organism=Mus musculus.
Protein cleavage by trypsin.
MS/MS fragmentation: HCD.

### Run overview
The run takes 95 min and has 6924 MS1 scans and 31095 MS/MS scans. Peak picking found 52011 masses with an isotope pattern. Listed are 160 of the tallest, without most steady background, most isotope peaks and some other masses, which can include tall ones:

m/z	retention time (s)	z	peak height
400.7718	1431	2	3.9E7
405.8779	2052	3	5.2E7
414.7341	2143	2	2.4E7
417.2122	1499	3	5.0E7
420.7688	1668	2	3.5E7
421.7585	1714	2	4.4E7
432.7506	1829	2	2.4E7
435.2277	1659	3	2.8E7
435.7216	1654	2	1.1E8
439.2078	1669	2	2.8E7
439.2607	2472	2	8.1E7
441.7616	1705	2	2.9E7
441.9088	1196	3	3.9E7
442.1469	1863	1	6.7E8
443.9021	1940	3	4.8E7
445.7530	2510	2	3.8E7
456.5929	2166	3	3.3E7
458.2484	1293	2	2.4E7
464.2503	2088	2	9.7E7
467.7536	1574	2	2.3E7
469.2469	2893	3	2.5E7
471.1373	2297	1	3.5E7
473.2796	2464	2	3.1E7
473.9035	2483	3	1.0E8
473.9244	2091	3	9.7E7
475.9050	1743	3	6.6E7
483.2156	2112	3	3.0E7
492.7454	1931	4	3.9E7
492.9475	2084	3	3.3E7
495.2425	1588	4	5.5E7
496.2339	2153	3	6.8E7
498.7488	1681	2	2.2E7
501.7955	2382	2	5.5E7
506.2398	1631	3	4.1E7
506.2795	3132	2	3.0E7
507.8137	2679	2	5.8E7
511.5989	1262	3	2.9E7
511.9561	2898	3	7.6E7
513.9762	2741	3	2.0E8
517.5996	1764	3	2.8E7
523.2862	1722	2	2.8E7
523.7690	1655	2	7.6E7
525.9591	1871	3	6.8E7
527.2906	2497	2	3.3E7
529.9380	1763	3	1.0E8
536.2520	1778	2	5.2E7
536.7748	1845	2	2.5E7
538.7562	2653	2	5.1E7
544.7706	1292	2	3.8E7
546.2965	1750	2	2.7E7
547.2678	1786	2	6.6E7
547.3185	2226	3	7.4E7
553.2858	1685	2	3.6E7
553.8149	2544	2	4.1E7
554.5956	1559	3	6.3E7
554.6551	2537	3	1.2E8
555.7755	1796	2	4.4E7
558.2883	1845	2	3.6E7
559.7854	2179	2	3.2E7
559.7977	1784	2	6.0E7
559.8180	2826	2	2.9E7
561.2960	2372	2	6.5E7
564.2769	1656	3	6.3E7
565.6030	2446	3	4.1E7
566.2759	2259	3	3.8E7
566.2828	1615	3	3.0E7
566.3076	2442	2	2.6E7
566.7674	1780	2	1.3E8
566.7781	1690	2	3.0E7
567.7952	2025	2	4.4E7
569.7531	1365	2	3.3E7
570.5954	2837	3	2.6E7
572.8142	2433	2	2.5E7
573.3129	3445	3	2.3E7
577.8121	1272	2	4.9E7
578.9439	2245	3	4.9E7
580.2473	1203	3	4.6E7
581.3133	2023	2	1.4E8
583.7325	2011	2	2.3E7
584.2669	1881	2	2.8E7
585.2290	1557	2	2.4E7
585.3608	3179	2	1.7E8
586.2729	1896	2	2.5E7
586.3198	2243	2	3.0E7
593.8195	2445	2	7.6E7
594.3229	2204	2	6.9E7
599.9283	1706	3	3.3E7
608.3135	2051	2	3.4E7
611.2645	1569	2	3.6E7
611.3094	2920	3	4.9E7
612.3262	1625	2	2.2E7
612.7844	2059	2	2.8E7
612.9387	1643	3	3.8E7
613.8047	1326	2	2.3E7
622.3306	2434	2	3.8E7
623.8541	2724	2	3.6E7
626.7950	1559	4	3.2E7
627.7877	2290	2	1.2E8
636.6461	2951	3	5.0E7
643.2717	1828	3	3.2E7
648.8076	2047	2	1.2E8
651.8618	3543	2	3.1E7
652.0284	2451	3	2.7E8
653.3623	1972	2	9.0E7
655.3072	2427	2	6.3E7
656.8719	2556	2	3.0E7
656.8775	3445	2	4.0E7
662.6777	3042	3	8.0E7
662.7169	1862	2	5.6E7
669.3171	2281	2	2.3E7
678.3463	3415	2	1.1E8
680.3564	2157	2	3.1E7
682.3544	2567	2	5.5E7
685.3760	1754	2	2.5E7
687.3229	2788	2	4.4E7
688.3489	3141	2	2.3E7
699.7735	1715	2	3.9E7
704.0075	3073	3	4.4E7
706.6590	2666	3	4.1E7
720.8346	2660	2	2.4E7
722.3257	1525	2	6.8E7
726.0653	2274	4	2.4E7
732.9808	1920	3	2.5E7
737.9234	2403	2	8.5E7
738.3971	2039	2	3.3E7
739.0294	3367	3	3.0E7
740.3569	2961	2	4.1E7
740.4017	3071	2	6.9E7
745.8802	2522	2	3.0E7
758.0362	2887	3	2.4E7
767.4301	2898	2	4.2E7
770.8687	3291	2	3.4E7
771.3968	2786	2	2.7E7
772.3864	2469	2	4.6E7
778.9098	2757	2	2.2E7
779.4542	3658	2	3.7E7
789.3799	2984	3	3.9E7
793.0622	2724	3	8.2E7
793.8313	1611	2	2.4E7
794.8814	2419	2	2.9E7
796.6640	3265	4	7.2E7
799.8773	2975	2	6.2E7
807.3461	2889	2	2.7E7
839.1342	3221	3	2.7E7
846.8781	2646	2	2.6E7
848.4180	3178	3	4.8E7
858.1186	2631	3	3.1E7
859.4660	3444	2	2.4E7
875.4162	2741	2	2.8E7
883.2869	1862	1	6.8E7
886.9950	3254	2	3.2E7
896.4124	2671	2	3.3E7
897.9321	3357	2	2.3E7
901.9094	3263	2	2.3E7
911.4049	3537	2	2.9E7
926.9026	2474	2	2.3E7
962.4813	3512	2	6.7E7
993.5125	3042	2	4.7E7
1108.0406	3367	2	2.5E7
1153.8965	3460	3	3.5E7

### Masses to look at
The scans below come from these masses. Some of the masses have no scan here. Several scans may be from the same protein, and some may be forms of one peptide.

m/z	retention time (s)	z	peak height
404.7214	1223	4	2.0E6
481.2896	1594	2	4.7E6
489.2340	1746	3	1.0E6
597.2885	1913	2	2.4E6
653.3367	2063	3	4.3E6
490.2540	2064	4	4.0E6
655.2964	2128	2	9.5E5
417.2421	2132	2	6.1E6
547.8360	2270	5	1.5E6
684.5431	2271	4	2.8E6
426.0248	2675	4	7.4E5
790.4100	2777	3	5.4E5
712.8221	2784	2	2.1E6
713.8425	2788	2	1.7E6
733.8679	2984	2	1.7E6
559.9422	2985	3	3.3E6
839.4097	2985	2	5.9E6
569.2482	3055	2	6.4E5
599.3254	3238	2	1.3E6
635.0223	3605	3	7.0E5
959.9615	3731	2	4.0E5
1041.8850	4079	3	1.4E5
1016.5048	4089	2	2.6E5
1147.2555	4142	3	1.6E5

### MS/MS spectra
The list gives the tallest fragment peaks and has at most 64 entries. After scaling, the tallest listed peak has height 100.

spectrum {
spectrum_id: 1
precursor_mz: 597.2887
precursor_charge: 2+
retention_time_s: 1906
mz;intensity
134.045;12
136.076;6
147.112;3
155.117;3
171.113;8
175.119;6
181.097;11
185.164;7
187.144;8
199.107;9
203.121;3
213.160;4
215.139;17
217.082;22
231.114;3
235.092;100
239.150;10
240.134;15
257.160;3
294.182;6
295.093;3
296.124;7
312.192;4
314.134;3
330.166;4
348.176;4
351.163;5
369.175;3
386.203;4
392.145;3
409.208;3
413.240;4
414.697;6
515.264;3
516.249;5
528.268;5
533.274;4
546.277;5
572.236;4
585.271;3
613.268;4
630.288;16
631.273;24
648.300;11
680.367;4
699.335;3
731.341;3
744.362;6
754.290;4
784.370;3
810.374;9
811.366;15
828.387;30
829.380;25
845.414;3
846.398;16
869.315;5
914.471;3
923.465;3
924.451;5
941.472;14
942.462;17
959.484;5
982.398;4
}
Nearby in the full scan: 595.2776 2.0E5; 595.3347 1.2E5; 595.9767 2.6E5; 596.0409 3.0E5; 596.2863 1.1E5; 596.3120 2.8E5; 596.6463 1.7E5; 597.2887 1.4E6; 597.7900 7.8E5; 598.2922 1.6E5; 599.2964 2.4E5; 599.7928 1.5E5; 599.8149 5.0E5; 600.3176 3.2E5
Ranking:
#1 QKEFDPTITD [0.99]
Protein: Caldesmon 1 (Cald1, E9QA16)
Peak labels:
y1	134.045
int. PT-CO	171.113
int. PT-H2O	181.097
int. TI-CO	187.144
int. PT	199.107
int. TI	215.139
y2-H2O	217.082
y2	235.092
b2-H2O	239.150
b2-NH3	240.134
b2	257.160
int. PTI-H2O	294.182
int. DPT-H2O	296.124
int. PTI	312.192
int. DPT	314.134
y3-H2O	330.166
y3	348.176
b3-NH3	369.175
b3	386.203
int. EFD	392.145
int. PTIT	413.240
b7-H2O 2+	414.697
b4-H2O	515.264
b4-NH3	516.249
y5-H2O	528.268
b4	533.274
y5	546.277
b5-H2O	630.288
b5-NH3	631.273
b5	648.300
b7-H2O	828.387
b7-NH3	829.380
b7	846.398
b8-H2O	941.472
b8-NH3	942.462
b8	959.484

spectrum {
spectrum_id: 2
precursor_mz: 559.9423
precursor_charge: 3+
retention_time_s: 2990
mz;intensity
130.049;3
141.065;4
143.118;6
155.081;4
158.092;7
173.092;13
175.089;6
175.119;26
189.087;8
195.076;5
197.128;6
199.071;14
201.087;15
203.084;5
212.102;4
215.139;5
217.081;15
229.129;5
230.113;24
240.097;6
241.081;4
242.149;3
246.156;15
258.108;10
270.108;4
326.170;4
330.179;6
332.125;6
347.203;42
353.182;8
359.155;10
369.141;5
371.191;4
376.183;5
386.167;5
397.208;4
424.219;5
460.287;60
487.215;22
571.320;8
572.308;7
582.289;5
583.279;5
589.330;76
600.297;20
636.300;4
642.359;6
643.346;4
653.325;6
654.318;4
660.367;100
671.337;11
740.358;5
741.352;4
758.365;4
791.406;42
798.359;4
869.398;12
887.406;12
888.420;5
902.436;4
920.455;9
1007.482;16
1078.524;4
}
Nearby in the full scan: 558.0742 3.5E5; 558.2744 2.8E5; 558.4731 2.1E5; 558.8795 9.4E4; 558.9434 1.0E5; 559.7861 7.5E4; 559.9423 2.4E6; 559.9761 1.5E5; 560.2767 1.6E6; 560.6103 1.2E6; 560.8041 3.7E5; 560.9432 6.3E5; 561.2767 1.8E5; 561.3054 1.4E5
Ranking:
#1 TQEQLASEMAELTAR [0.99]
Protein: Moesin (Msn, P26041)
Peak labels:
int. TA-H2O	155.081
y1-NH3	158.092
int. TA	173.092
int. MA-CO	175.089
y1	175.119
int. SE-CO	189.087
int. LT-H2O	197.128
int. SE-H2O	199.071
int. AE	201.087
int. MA	203.084
b2-H2O	212.102
int. LT	215.139
int. SE	217.081
y2-NH3	229.129
b2	230.113
int. QE-H2O	240.097
int. QL	242.149
y2	246.156
int. QE	258.108
y3-NH3	330.179
int. EMA	332.125
y3	347.203
int. EQL-H2O	353.182
b3	359.155
int. EQL	371.191
int. QEQ	386.167
y4	460.287
b4	487.215
y5-H2O	571.320
y5-NH3	572.308
b5-H2O	582.289
y5	589.330
b5	600.297
y6-H2O	642.359
y6-NH3	643.346
b6-H2O	653.325
y6	660.367
b6	671.337
b7-H2O	740.358
b7	758.365
y7	791.406
b8-H2O	869.398
b8	887.406
y8-H2O	902.436
y8	920.455
y9	1007.482
y10	1078.524

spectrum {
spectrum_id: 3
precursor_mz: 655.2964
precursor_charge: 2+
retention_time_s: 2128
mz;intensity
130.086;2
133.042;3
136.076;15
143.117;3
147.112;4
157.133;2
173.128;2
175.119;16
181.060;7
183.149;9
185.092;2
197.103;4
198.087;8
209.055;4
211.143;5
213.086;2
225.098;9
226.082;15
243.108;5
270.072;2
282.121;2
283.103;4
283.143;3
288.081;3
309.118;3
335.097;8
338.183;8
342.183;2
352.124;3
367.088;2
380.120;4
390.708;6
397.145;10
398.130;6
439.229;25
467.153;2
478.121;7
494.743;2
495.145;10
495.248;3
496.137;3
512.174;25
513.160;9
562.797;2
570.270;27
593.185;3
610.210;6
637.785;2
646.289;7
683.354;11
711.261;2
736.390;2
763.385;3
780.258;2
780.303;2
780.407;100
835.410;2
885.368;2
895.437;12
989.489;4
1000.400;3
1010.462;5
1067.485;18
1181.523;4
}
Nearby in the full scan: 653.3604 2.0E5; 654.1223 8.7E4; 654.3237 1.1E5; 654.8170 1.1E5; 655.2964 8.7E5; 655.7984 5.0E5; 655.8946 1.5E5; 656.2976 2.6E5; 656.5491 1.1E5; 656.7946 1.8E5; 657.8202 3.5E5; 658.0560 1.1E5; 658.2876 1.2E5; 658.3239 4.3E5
Ranking:
#1 QNGDDPLMTYR [0.99]
Protein: Prelamin-A/C (Lmna, P48678)
Peak labels:
Imm-Y	136.076
y1	175.119
int. PL-CO	183.149
int. DP-CO	185.092
int. PL	211.143
int. DP	213.086
b2-H2O	225.098
b2-NH3	226.082
b2	243.108
b3-H2O	282.121
b3-NH3	283.103
int. GDD	288.081
y2	338.183
y5 2+	342.183
y6 2+	390.708
b4-H2O	397.145
b4-NH3	398.130
y3	439.229
b5-H2O	512.174
b5-NH3	513.160
y4	570.270
b6-NH3	610.210
precursor-H2O 2+	646.289
y5	683.354
y6-NH3	763.385
y6	780.407
y7	895.437
y8	1010.462
y9	1067.485
y10	1181.523

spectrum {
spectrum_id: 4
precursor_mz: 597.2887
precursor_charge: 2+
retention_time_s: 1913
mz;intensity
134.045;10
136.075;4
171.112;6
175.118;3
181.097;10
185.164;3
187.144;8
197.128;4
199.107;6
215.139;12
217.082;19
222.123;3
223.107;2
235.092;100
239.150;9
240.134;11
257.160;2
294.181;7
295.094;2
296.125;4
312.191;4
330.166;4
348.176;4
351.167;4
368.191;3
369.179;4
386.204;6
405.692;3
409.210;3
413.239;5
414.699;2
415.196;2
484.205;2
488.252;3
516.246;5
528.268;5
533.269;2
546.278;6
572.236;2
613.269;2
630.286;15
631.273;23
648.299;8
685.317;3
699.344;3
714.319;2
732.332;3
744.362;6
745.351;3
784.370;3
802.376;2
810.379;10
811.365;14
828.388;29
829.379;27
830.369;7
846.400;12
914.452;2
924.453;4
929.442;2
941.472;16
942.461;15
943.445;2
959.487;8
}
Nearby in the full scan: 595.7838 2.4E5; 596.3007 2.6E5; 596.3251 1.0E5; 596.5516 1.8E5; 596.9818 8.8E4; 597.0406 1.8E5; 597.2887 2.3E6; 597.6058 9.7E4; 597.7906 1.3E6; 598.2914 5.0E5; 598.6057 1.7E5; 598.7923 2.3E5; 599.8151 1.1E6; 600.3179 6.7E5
The same precursor as scan 1 and at about the same time. Recurring here: that scan's b4, b5, b7, b8, y1, y2, y3 and y5.
Ranking:
#1 QKEFDPTITD [0.99]
Protein: Caldesmon 1 (Cald1, E9QA16)
Peak labels:
y1	134.045
int. PT-CO	171.112
int. PT-H2O	181.097
int. TI-CO	187.144
int. TI-H2O	197.128
int. PT	199.107
int. TI	215.139
y2-H2O	217.082
y2	235.092
b2-H2O	239.150
b2-NH3	240.134
b2	257.160
int. PTI-H2O	294.181
int. PTI	312.191
y3-H2O	330.166
y3	348.176
b3-H2O	368.191
b3-NH3	369.179
b3	386.204
int. PTIT	413.239
b7-H2O 2+	414.699
b7-H2O 2+ iso1	415.196
b4-NH3	516.246
y5-H2O	528.268
b4	533.269
y5	546.278
b5-H2O	630.286
b5-NH3	631.273
b5	648.299
b6	745.351
b7-H2O	828.388
b7-NH3	829.379
b7	846.400
b8-H2O	941.472
b8-NH3	942.461
b8	959.487

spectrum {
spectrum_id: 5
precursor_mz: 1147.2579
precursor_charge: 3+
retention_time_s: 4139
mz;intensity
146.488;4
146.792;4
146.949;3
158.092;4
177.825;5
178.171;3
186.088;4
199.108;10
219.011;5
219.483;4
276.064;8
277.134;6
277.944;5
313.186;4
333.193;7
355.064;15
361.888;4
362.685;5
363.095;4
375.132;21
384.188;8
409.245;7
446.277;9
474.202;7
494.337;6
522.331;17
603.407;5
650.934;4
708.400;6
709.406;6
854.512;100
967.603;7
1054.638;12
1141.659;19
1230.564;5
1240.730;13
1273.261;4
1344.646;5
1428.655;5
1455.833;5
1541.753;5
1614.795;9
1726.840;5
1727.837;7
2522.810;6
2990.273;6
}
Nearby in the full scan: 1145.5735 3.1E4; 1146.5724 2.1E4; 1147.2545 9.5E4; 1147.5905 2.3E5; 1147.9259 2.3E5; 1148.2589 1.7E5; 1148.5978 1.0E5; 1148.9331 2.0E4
Ranking:
#1 NAPTPQEFKEGEDAVIVC(cam)DVVSSLPPTIIWK [0.90]
Protein: Neural cell adhesion molecule 1 (Ncam1, P13595)
Peak labels:
a2	158.092
b2	186.088
int. PT	199.108
int. C(cam)D	276.064
y2	333.193
int. VC(cam)D	375.132
b4	384.188
int. LPPT	409.245
y3	446.277
int. VC(cam)DV	474.202
int. PPTII	522.331
y7	854.512
y8	967.603
y9	1054.638
y10	1141.659
y11	1240.730
b16	1726.840
b16 iso1	1727.837

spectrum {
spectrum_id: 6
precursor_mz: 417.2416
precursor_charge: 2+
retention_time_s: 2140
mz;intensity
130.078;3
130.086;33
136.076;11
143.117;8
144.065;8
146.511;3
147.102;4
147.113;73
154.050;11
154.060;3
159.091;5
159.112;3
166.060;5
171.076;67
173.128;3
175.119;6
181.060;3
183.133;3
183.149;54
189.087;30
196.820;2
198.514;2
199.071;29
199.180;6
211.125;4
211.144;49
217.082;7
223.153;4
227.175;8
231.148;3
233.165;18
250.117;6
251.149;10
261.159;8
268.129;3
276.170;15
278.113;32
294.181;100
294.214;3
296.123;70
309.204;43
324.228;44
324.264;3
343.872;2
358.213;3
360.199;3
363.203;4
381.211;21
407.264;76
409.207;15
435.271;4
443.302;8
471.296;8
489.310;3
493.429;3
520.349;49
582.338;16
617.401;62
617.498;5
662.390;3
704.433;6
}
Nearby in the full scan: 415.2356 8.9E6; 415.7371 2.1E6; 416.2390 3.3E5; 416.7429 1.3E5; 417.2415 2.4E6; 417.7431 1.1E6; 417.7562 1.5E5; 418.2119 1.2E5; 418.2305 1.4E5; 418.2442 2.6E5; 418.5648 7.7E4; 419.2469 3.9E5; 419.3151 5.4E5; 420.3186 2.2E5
Ranking:
#1 ESPLLFK [0.99]
Protein: Moesin (Msn, P26041)
Peak labels:
y1-NH3	130.086
y1	147.113
int. PL-CO	183.149
a2	189.087
b2-H2O	199.071
int. LL-CO	199.180
int. PL	211.144
b2	217.082
int. LL	227.175
int. LF-CO	233.165
int. LF	261.159
y2-H2O	276.170
y2	294.181
b3-H2O	296.123
y5 2+	309.204
int. PLL	324.228
y3	407.264
b4-H2O	409.207
int. PLLF	471.296
y4	520.349
y5	617.401
y6	704.433

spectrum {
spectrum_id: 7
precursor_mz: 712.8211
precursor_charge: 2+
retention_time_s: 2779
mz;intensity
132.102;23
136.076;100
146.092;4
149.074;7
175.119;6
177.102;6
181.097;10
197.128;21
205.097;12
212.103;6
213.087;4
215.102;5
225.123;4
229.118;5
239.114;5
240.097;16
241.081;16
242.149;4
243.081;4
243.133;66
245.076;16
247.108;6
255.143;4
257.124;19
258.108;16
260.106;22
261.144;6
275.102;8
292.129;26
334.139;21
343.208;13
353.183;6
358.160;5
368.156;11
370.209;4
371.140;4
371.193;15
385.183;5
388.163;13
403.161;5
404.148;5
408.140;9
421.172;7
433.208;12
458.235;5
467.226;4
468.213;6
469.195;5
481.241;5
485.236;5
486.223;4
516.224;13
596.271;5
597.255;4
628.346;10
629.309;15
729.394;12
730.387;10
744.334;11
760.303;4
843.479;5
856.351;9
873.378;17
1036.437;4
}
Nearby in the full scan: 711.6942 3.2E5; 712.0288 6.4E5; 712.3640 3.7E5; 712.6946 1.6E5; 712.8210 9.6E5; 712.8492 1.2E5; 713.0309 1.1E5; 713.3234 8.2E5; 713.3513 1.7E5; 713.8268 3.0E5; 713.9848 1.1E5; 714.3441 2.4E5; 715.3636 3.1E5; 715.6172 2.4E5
Ranking:
#1 MQQQLDEYQEL [0.99]
Protein: Prelamin-A/C (Lmna, P48678)
Peak labels:
y1	132.102
Imm-Y	136.076
int. LD	229.118
int. QE-H2O	240.097
int. QL	242.149
b2-NH3	243.081
y2-H2O	243.133
int. DE	245.076
int. QQ	257.124
int. QE	258.108
b2	260.106
y2	261.144
int. YQ	292.129
int. LDE	358.160
int. QQL	370.209
b3-NH3	371.140
y3-H2O	371.193
int. QQQ	385.183
b3	388.163
int. EYQ-H2O	403.161
int. DEY	408.140
int. EYQ	421.172
int. QQLD	485.236
b4	516.224
b5	629.309
b6	744.334
b7-NH3	856.351
b7	873.378
b8	1036.437

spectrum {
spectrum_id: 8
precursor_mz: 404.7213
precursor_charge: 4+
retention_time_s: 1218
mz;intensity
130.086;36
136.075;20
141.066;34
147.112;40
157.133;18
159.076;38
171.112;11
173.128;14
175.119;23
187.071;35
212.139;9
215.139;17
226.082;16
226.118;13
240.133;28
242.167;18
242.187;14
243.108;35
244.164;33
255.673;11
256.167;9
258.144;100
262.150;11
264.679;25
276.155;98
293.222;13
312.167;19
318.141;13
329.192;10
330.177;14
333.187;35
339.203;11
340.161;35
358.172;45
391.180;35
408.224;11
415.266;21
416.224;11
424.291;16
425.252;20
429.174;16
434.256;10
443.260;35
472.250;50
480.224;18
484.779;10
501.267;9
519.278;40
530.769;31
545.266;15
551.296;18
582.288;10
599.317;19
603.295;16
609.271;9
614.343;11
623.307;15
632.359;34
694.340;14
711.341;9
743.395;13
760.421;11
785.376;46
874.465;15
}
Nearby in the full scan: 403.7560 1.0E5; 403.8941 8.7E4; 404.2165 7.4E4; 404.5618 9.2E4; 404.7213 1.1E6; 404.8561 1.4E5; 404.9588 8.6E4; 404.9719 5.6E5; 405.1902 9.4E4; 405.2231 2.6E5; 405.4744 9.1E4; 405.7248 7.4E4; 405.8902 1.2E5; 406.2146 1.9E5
Ranking:
#1 LKGGSLGENQIKDEK [0.99]
Protein: Caldesmon 1 (Cald1, E9QA16)
Peak labels:
y1-NH3	130.086
y1	147.112
b2	242.187
y2-H2O	258.144
y2	276.155
int. KGGS	330.177
b4-NH3	339.203
y3	391.180
a5	415.266
b5-H2O	425.252
int. GENQ	429.174
b5	443.260
y4-H2O	501.267
y4	519.278
y9 2+	530.769
y5-H2O	614.343
y5	632.359
y6-NH3	743.395
y6	760.421
y7	874.465

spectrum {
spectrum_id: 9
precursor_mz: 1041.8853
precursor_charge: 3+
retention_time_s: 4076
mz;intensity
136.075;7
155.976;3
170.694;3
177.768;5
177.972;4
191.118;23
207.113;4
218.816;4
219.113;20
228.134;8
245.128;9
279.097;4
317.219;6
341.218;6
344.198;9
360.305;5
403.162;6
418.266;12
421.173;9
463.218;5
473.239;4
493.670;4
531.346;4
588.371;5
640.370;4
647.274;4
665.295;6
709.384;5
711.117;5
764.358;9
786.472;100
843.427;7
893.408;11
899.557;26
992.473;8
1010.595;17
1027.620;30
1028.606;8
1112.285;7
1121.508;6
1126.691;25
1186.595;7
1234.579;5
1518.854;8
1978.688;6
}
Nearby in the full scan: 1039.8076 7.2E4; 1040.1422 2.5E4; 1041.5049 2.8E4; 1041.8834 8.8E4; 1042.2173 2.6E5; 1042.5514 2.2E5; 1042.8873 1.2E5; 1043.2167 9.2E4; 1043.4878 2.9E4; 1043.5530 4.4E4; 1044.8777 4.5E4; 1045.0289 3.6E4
Ranking:
#1 AFSDPFVEAEKSNLAYDIVQLPTGLTGIK [0.90]
Protein: Heat shock 70 kDa protein 4 (Hspa4, Q61316)
Peak labels:
Imm-Y	136.075
a2	191.118
b2	219.113
int. NL	228.134
int. PF	245.128
int. YD	279.097
y3	317.219
int. IVQ	341.218
int. PFV	344.198
b4-H2O	403.162
y4	418.266
b4	421.173
int. LAYD	463.218
int. PFVE	473.239
y5	531.346
y6	588.371
b6-H2O	647.274
b6	665.295
b7	764.358
y8	786.472
b8	893.408
y9	899.557
y10-NH3	1010.595
y10	1027.620
y11	1126.691

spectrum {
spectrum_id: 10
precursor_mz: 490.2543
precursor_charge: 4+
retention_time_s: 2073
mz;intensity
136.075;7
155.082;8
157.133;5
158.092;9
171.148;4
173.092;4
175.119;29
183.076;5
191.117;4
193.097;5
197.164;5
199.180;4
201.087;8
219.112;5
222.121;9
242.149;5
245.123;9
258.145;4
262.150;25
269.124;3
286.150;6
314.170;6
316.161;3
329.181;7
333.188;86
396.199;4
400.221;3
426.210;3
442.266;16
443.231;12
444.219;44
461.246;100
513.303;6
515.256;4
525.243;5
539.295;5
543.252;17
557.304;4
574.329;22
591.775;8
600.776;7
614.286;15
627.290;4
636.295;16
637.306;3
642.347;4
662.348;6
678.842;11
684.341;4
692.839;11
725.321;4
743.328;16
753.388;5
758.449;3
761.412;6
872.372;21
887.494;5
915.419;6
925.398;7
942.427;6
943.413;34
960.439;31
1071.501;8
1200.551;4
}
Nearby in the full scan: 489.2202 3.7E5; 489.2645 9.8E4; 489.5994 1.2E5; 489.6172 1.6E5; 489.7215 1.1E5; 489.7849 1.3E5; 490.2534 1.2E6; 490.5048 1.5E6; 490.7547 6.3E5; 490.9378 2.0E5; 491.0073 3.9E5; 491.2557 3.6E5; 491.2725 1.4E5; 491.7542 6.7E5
Ranking:
#1 ERQEAEEAKEALLQASR [0.99]
Protein: Moesin (Msn, P26041)
Peak labels:
y1-NH3	158.092
int. EA-CO	173.092
y1	175.119
int. EA-H2O	183.076
int. EA	201.087
y4-H2O 2+	222.121
int. LQ	242.149
y2-NH3	245.123
int. KE	258.145
y2	262.150
b2-NH3	269.124
b2	286.150
int. EAL	314.170
y3-NH3	316.161
int. EAK	329.181
y3	333.188
b3-H2O	396.199
int. AKEA	400.221
int. KEAL	442.266
y4-H2O	443.231
y4-NH3	444.219
y4	461.246
a4	515.256
b4-H2O	525.243
b4	543.252
y5-NH3	557.304
y5	574.329
b10-H2O 2+	591.775
b10 2+	600.776
b5	614.286
b11-H2O 2+	627.290
b11 2+	636.295
b12 2+	692.839
b6-H2O	725.321
b6	743.328
y7	758.449
b7	872.372
y8	887.494
a8	915.419
b8-H2O	925.398
b8	943.413
b9	1071.501
b10	1200.551

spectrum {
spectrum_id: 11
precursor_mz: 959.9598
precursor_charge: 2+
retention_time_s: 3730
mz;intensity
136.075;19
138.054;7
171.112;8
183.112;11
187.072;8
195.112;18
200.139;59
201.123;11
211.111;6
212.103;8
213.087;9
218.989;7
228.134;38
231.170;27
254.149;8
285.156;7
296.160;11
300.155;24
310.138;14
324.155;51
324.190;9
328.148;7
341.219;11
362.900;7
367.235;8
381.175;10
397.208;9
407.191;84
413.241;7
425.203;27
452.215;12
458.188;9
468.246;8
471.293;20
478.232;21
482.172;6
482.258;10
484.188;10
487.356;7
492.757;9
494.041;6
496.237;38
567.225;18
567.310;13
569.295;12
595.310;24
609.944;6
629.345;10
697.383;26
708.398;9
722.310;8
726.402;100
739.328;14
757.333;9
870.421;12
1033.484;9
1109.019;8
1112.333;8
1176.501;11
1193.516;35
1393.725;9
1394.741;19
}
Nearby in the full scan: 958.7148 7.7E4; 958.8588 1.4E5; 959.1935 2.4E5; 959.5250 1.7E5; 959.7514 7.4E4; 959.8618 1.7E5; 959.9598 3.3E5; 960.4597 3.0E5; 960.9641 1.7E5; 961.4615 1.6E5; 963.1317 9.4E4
Ranking:
#1 EGILNDDIYC(cam)PPETAVL [0.99]
Protein: Moesin (Msn, P26041)
Peak labels:
Imm-Y	136.075
b2	187.072
y2	231.170
b3	300.155
int. PET-H2O	310.138
int. PPE	324.155
int. PET	328.148
int. ILN	341.219
b4	413.241
int. PPET	425.203
int. LNDD	458.188
int. C(cam)PPE	484.188
int. PPETA	496.237
int. PPETAV	595.310
y6	629.345
y7-H2O	708.398
y7	726.402
b7-H2O	739.328
b7	757.333
b8	870.421
b9	1033.484
b10	1193.516

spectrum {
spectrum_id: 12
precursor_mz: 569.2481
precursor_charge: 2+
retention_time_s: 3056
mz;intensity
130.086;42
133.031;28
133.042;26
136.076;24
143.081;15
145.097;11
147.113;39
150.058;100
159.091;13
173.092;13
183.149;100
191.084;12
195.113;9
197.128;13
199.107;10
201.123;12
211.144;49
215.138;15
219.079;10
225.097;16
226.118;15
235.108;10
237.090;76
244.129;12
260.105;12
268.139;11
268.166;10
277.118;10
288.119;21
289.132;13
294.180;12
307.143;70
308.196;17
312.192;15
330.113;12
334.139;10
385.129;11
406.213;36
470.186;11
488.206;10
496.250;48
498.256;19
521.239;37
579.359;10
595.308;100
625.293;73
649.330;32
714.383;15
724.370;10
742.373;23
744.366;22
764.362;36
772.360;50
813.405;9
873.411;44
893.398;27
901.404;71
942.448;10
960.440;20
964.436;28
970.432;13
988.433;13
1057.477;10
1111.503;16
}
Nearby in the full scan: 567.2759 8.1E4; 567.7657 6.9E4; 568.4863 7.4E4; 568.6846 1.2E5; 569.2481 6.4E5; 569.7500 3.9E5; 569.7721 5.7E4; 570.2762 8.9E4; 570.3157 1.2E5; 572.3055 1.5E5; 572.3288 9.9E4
Ranking:
#1 (pyro)-QRIDEFESM [0.99]
Protein: Moesin (Msn, P26041) (or a close relative)
Peak labels:
y1	150.058
y2-H2O	219.079
y2	237.090
b2	268.139
b4	496.250
b5	625.293
a6	744.366
b6	772.360
a7	873.411
b7	901.404
a8	960.440
b8-H2O	970.432
b8	988.433

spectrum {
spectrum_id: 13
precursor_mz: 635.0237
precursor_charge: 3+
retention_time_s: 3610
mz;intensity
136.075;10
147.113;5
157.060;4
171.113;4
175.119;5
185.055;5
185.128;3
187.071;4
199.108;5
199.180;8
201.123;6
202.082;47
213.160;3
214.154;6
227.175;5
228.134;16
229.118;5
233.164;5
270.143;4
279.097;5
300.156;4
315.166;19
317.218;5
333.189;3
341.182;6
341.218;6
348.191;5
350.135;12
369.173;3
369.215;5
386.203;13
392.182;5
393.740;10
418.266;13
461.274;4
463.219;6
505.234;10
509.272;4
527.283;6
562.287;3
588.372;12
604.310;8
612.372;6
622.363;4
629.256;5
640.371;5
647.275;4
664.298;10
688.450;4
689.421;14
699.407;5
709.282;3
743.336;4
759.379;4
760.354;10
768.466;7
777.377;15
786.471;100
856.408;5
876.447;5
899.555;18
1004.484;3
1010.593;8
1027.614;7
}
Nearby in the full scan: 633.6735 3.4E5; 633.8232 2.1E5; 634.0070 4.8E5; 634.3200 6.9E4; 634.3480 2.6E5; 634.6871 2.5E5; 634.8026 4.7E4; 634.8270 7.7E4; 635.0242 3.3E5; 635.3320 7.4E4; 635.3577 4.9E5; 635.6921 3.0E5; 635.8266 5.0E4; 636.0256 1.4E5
Relative to scan 9, this peptide measures about 1220.58 Da lighter. The peaks in common include that scan's y3, y4, y6, y8, y9 and y10.
Ranking:
#1 SNLAYDIVQLPTGLTGIK [0.99]
Protein: Heat shock 70 kDa protein 4 (Hspa4, Q61316)
Peak labels:
Imm-Y	136.075
y1	147.113
int. GL	171.113
b2-NH3	185.055
int. LA	185.128
int. PT	199.108
y4-NH3 2+	201.123
b2	202.082
int. IV	213.160
int. NL	228.134
int. DI	229.118
int. YD	279.097
b3	315.166
y3	317.218
int. IVQ	341.218
int. LAY	348.191
int. AYD	350.135
b4-NH3	369.173
int. LPTG	369.215
b4	386.203
int. YDI	392.182
y8 2+	393.740
y4	418.266
int. LAYD	463.219
int. PTGLTG	527.283
y6	588.372
b6	664.298
y7	689.421
b7-NH3	760.354
y8-H2O	768.466
b7	777.377
y8	786.471
b8	876.447
y9	899.555
y10-NH3	1010.593
y10	1027.614

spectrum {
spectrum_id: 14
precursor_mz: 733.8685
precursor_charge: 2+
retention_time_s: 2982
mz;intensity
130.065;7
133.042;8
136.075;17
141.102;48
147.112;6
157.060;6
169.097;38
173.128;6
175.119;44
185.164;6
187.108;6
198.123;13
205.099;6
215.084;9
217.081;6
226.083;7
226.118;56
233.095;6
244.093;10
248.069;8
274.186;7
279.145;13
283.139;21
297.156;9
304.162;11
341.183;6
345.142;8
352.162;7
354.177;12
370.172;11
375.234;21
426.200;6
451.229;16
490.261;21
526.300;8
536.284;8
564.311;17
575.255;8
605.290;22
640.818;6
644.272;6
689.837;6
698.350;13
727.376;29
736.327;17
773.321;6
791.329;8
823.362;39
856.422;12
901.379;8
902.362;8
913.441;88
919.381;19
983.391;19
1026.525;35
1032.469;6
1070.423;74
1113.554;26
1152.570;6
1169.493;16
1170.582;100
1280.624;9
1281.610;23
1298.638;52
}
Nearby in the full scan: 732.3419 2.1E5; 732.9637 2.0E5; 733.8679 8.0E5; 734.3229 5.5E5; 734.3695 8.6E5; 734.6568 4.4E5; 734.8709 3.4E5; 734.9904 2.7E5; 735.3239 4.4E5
Ranking:
#1 APQGSLGEYLFER [0.99]
Protein: Ferritin light chain 1 (Ftl1, P29391)
Peak labels:
Imm-Y	136.075
a2	141.102
b2	169.097
y1	175.119
int. PQ-CO	198.123
int. PQ	226.118
b3-H2O	279.145
int. PQG	283.139
b3	297.156
y2	304.162
b4	354.177
int. PQGS	370.172
y3	451.229
b6-H2O	536.284
y4	564.311
y11-H2O 2+	640.818
y12-NH3 2+	689.837
y12 2+	698.350
y5	727.376
y6	856.422
y7	913.441
y8	1026.525
y9	1113.554
y10-H2O	1152.570
y10	1170.582
y11-H2O	1280.624
y11-NH3	1281.610
y11	1298.638

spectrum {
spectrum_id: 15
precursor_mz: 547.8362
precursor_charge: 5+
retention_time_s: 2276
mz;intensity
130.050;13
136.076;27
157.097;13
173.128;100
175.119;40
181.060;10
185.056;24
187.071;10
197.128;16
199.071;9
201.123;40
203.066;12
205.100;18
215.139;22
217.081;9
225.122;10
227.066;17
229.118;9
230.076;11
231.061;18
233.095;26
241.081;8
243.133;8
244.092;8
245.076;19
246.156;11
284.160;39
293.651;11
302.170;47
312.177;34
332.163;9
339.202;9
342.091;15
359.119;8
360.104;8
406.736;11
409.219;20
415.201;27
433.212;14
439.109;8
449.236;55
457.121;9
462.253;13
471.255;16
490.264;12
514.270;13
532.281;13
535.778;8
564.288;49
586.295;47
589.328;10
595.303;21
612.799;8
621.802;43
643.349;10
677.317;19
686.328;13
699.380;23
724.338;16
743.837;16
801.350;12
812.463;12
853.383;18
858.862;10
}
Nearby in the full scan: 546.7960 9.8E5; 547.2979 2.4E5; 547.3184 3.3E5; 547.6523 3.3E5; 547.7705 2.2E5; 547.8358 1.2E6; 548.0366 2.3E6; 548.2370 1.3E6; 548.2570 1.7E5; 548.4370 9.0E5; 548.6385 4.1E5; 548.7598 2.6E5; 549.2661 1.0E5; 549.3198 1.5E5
Ranking:
#1 SLTMVEDNEDDDEDGEELLHHHR [0.99]
Protein: Prelamin-A/C (Lmna, P48678)
Peak labels:
a2	173.128
y1	175.119
int. GE	187.071
int. LT-H2O	197.128
b2	201.123
int. DD-CO	203.066
int. TM-CO	205.100
int. LT	215.139
int. ED-CO	217.081
y3 2+	225.122
int. ED-H2O	227.066
int. VE	229.118
int. DN	230.076
int. DD	231.061
int. TM	233.095
int. EL	243.133
int. NE	244.092
int. ED	245.076
b3-H2O	284.160
y4 2+	293.651
b3	302.170
y2	312.177
int. TMV	332.163
int. EDD-H2O	342.091
int. EDN	359.119
int. EDD	360.104
y6 2+	406.736
b4-H2O	415.201
b4	433.212
y3	449.236
y7-H2O 2+	462.253
y7 2+	471.255
b5-H2O	514.270
b5	532.281
y8 2+	535.778
y9 2+	564.288
y4	586.295
y10-H2O 2+	612.799
y10 2+	621.802
y11-H2O 2+	677.317
y11 2+	686.328
y5	699.380
y12 2+	743.837
y13 2+	801.350
y6	812.463
y14 2+	858.862

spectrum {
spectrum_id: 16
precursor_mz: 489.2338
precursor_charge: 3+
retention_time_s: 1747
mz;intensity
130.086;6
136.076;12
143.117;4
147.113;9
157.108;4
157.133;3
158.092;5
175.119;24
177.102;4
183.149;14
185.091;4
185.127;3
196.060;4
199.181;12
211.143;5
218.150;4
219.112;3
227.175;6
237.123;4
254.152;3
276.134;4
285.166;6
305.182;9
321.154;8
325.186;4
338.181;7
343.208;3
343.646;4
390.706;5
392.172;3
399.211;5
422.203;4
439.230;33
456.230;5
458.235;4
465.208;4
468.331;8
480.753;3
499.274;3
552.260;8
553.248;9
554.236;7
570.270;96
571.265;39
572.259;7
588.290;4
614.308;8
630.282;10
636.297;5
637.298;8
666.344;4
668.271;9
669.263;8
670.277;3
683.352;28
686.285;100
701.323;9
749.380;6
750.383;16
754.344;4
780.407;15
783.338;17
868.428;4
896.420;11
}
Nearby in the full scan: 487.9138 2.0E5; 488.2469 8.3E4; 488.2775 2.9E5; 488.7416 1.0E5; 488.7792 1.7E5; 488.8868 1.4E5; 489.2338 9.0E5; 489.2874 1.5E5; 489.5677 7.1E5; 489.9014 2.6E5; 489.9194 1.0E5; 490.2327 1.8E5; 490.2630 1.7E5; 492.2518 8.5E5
Against scan 3, the neutral mass is about 156.10 Da heavier. Recurring here: that scan's y1, y2, y3, y4, y5, y6 and y6 2+. Shifted by that mass: that scan's b2 to 399.211 (b3 here).
Ranking:
#1 RQNGDDPLMTYR [0.99]
Protein: Prelamin-A/C (Lmna, P48678)
Peak labels:
Imm-Y	136.076
y1-H2O	157.108
y1-NH3	158.092
y1	175.119
int. PL-CO	183.149
int. PL	211.143
b2	285.166
y2-NH3	321.154
y2	338.181
b6 2+	343.646
y6 2+	390.706
b7 2+	392.172
b3	399.211
y3-NH3	422.203
y3	439.230
b4	456.230
y4-H2O	552.260
b5-H2O	553.248
b5-NH3	554.236
y4	570.270
b6-H2O	668.271
b6-NH3	669.263
y5	683.352
b6	686.285
y6	780.407
b7	783.338
a8	868.428
b8	896.420

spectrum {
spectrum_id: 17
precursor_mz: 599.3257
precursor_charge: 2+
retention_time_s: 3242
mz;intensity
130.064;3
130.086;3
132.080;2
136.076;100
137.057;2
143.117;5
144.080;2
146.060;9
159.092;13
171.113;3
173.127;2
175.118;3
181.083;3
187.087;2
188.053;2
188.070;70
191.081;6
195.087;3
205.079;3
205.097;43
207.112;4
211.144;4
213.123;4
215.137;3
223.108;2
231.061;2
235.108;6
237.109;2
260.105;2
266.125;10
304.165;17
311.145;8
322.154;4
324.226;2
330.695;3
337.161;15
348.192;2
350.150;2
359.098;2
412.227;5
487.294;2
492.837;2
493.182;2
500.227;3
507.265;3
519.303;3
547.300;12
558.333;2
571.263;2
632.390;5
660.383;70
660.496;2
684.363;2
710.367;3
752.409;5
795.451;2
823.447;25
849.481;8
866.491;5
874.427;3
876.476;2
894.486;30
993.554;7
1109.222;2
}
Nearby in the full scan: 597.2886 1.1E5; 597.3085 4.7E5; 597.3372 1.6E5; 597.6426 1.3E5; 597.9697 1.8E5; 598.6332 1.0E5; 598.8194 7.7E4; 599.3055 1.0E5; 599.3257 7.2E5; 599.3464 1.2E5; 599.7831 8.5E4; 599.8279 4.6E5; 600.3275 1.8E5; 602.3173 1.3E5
Ranking:
#1 GHAAPILYAVW [0.99]
Protein: Transketolase (Tkt, P40142) (or a close relative)
Peak labels:
Imm-Y	136.076
int. AV-CO	143.117
Imm-W	159.092
int. AV	171.113
y1-H2O	187.087
b2	195.087
y1	205.097
int. YA-CO	207.112
int. PI	211.144
int. YA	235.108
b3	266.125
y2	304.165
int. PIL	324.226
b7 2+	330.695
b4	337.161
int. LYA	348.192
b8 2+	412.227
int. PILY	487.294
a6	519.303
b6	547.300
a7	632.390
b7	660.383
a8	795.451
b8	823.447
a9	866.491
b9-H2O	876.476
b9	894.486
b10	993.554

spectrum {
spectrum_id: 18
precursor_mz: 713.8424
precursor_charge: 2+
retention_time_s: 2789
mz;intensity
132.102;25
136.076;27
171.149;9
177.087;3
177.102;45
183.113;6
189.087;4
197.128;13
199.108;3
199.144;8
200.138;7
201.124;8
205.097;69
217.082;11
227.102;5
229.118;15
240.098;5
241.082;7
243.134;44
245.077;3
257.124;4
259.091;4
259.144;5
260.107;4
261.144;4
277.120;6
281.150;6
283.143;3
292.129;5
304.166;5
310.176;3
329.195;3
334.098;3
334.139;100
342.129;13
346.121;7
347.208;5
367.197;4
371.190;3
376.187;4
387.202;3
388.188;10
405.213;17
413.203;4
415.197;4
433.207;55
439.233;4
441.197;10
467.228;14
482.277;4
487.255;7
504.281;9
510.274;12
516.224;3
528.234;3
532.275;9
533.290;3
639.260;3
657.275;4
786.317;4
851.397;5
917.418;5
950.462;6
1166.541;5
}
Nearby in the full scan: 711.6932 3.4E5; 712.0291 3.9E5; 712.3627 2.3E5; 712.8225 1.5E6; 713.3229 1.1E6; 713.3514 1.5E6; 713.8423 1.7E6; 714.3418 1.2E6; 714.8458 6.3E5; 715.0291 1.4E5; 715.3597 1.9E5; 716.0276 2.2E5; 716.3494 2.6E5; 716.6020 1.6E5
Ranking:
#1 AKFYPEDVSEEL [0.99]
Protein: Moesin (Msn, P26041)
Peak labels:
y1	132.102
Imm-Y	136.076
b2-NH3	183.113
b2	200.138
y2-H2O	243.134
y2	261.144
b3-H2O	329.195
int. PED	342.129
b3	347.208
int. KFY	439.233
int. PEDV	441.197
b8-NH3 2+	467.228
a4	482.277
b4	510.274
int. PEDVS	528.234
int. PEDVSE	657.275
b7	851.397
y8	917.418
b8	950.462
b10	1166.541

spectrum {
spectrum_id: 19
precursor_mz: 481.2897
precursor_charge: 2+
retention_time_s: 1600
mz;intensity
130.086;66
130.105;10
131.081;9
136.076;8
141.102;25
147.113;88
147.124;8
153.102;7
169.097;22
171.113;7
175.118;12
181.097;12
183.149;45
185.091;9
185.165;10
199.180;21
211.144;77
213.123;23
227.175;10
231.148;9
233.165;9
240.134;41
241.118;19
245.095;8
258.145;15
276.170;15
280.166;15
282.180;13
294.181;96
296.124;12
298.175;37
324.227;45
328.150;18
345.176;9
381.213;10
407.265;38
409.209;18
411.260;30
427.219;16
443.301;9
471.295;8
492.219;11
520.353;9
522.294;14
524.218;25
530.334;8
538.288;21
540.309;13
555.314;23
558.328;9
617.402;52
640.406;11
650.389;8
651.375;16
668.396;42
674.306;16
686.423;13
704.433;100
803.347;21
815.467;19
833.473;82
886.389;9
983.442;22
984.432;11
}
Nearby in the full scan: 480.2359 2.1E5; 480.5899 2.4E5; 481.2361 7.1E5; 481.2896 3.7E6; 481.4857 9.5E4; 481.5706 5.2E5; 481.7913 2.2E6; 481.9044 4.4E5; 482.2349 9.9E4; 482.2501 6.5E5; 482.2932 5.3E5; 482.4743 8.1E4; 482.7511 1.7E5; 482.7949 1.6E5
Compared with scan 6, the neutral mass is about 128.10 Da heavier. The peaks in common include that scan's y1, y2, y3, y4, y5 and y6. Moved by the same mass: that scan's b2 to 345.176 (b3 here).
Ranking:
#1 KESPLLFK [0.99]
Protein: Moesin (Msn, P26041)
Peak labels:
y1-NH3	130.086
y1	147.113
int. PL-CO	183.149
int. SP	185.091
int. LL-CO	199.180
int. PL	211.144
int. LL	227.175
b2-H2O	240.134
b2-NH3	241.118
b2	258.145
y2-H2O	276.170
int. SPL-H2O	280.166
y2	294.181
int. SPL	298.175
int. PLL	324.227
b3-NH3	328.150
b3	345.176
y3	407.265
int. SPLL	411.260
int. ESPL	427.219
int. PLLF	471.295
y4	520.353
b5-NH3	538.288
b5	555.314
y5	617.402
a6	640.406
b6-H2O	650.389
b6-NH3	651.375
b6	668.396
y6-H2O	686.423
y6	704.433
b7	815.467
y7	833.473

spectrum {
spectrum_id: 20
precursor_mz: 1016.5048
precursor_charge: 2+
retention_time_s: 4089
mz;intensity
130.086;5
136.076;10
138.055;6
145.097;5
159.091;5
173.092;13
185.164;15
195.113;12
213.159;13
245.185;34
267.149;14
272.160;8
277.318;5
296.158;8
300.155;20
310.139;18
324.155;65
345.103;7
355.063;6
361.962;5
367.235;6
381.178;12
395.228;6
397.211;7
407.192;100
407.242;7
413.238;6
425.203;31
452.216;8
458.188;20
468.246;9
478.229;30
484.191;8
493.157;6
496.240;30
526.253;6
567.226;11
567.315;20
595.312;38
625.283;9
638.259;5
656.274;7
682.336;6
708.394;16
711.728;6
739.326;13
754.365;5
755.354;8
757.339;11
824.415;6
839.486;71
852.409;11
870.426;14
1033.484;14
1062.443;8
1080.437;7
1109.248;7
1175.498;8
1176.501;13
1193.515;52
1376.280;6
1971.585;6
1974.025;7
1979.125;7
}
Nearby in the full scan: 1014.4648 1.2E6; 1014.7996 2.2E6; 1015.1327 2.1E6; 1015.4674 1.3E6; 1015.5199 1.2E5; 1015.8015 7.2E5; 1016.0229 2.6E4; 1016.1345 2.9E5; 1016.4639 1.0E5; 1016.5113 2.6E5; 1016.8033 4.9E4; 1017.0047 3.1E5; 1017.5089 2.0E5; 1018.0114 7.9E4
Compared with scan 11, the neutral mass is about 113.09 Da heavier. The peaks in common include scan 11's b3, b4, b7, b8, b9 and b10. Shifted by that mass: scan 11's y7 to 839.486 (y8 here).
Ranking:
#1 EGILNDDIYC(cam)PPETAVLL [0.90]
Protein: Moesin (Msn, P26041)
Peak labels:
Imm-Y	136.076
y2	245.185
a3	272.160
b3	300.155
int. PPE	324.155
int. NDD	345.103
b4-H2O	395.228
b4	413.238
int. PPET	425.203
int. LNDD	458.188
int. PPETA	496.240
int. PPETAV	595.312
b6-NH3	625.283
b7-H2O	739.326
b7	757.339
y8	839.486
b8-H2O	852.409
b8	870.426
b9	1033.484
b10-H2O	1175.498
b10	1193.515

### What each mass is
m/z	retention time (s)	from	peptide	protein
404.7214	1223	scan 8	LKGGSLGENQIKDEK	Cald1
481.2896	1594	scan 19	KESPLLFK	Msn
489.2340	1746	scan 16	RQNGDDPLMTYR	Lmna
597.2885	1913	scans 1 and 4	QKEFDPTITD	Cald1
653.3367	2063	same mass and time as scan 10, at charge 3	ERQEAEEAKEALLQASR	Msn
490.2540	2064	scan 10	ERQEAEEAKEALLQASR	Msn
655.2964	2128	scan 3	QNGDDPLMTYR	Lmna
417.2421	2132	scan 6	ESPLLFK	Msn
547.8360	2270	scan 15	SLTMVEDNEDDDEDGEELLHHHR	Lmna
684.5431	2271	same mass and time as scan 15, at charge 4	SLTMVEDNEDDDEDGEELLHHHR	Lmna
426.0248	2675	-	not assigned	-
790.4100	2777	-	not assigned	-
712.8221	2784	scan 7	MQQQLDEYQEL	Lmna
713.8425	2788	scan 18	AKFYPEDVSEEL	Msn
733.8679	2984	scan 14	APQGSLGEYLFER	Ftl1
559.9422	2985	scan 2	TQEQLASEMAELTAR	Msn
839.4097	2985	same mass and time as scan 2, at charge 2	TQEQLASEMAELTAR	Msn
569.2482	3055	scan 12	(pyro)-QRIDEFESM	Msn (or a close relative)
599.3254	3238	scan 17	GHAAPILYAVW	Tkt (or a close relative)
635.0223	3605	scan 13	SNLAYDIVQLPTGLTGIK	Hspa4
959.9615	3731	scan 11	EGILNDDIYC(cam)PPETAVL	Msn
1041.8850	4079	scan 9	AFSDPFVEAEKSNLAYDIVQLPTGLTGIK	Hspa4
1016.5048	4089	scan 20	EGILNDDIYC(cam)PPETAVLL	Msn
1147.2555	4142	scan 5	NAPTPQEFKEGEDAVIVC(cam)DVVSSLPPTIIWK	Ncam1

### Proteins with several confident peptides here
- Scans 1, 4 and 8: 2 peptides of Caldesmon 1 (Cald1, E9QA16). These scans cover residues 118-127 and 196-210 of its 536 residues.
- Scans 2, 6, 10, 11, 12, 18, 19 and 20: 8 peptides of Moesin (Msn, P26041). These scans cover residues 72-79, 82-93, 108-125, 392-408, 413-427 and 569-577 of its 577 residues. 1 of the peptides could also come from a close relative.
- Scans 3, 7, 15 and 16: 4 peptides of Prelamin-A/C (Lmna, P48678). These scans cover residues 352-362, 471-482 and 546-568 of its 665 residues.
- Scans 9 and 13: 2 peptides of Heat shock 70 kDa protein 4 (Hspa4, Q61316). These scans cover residues 74-102 of its 841 residues.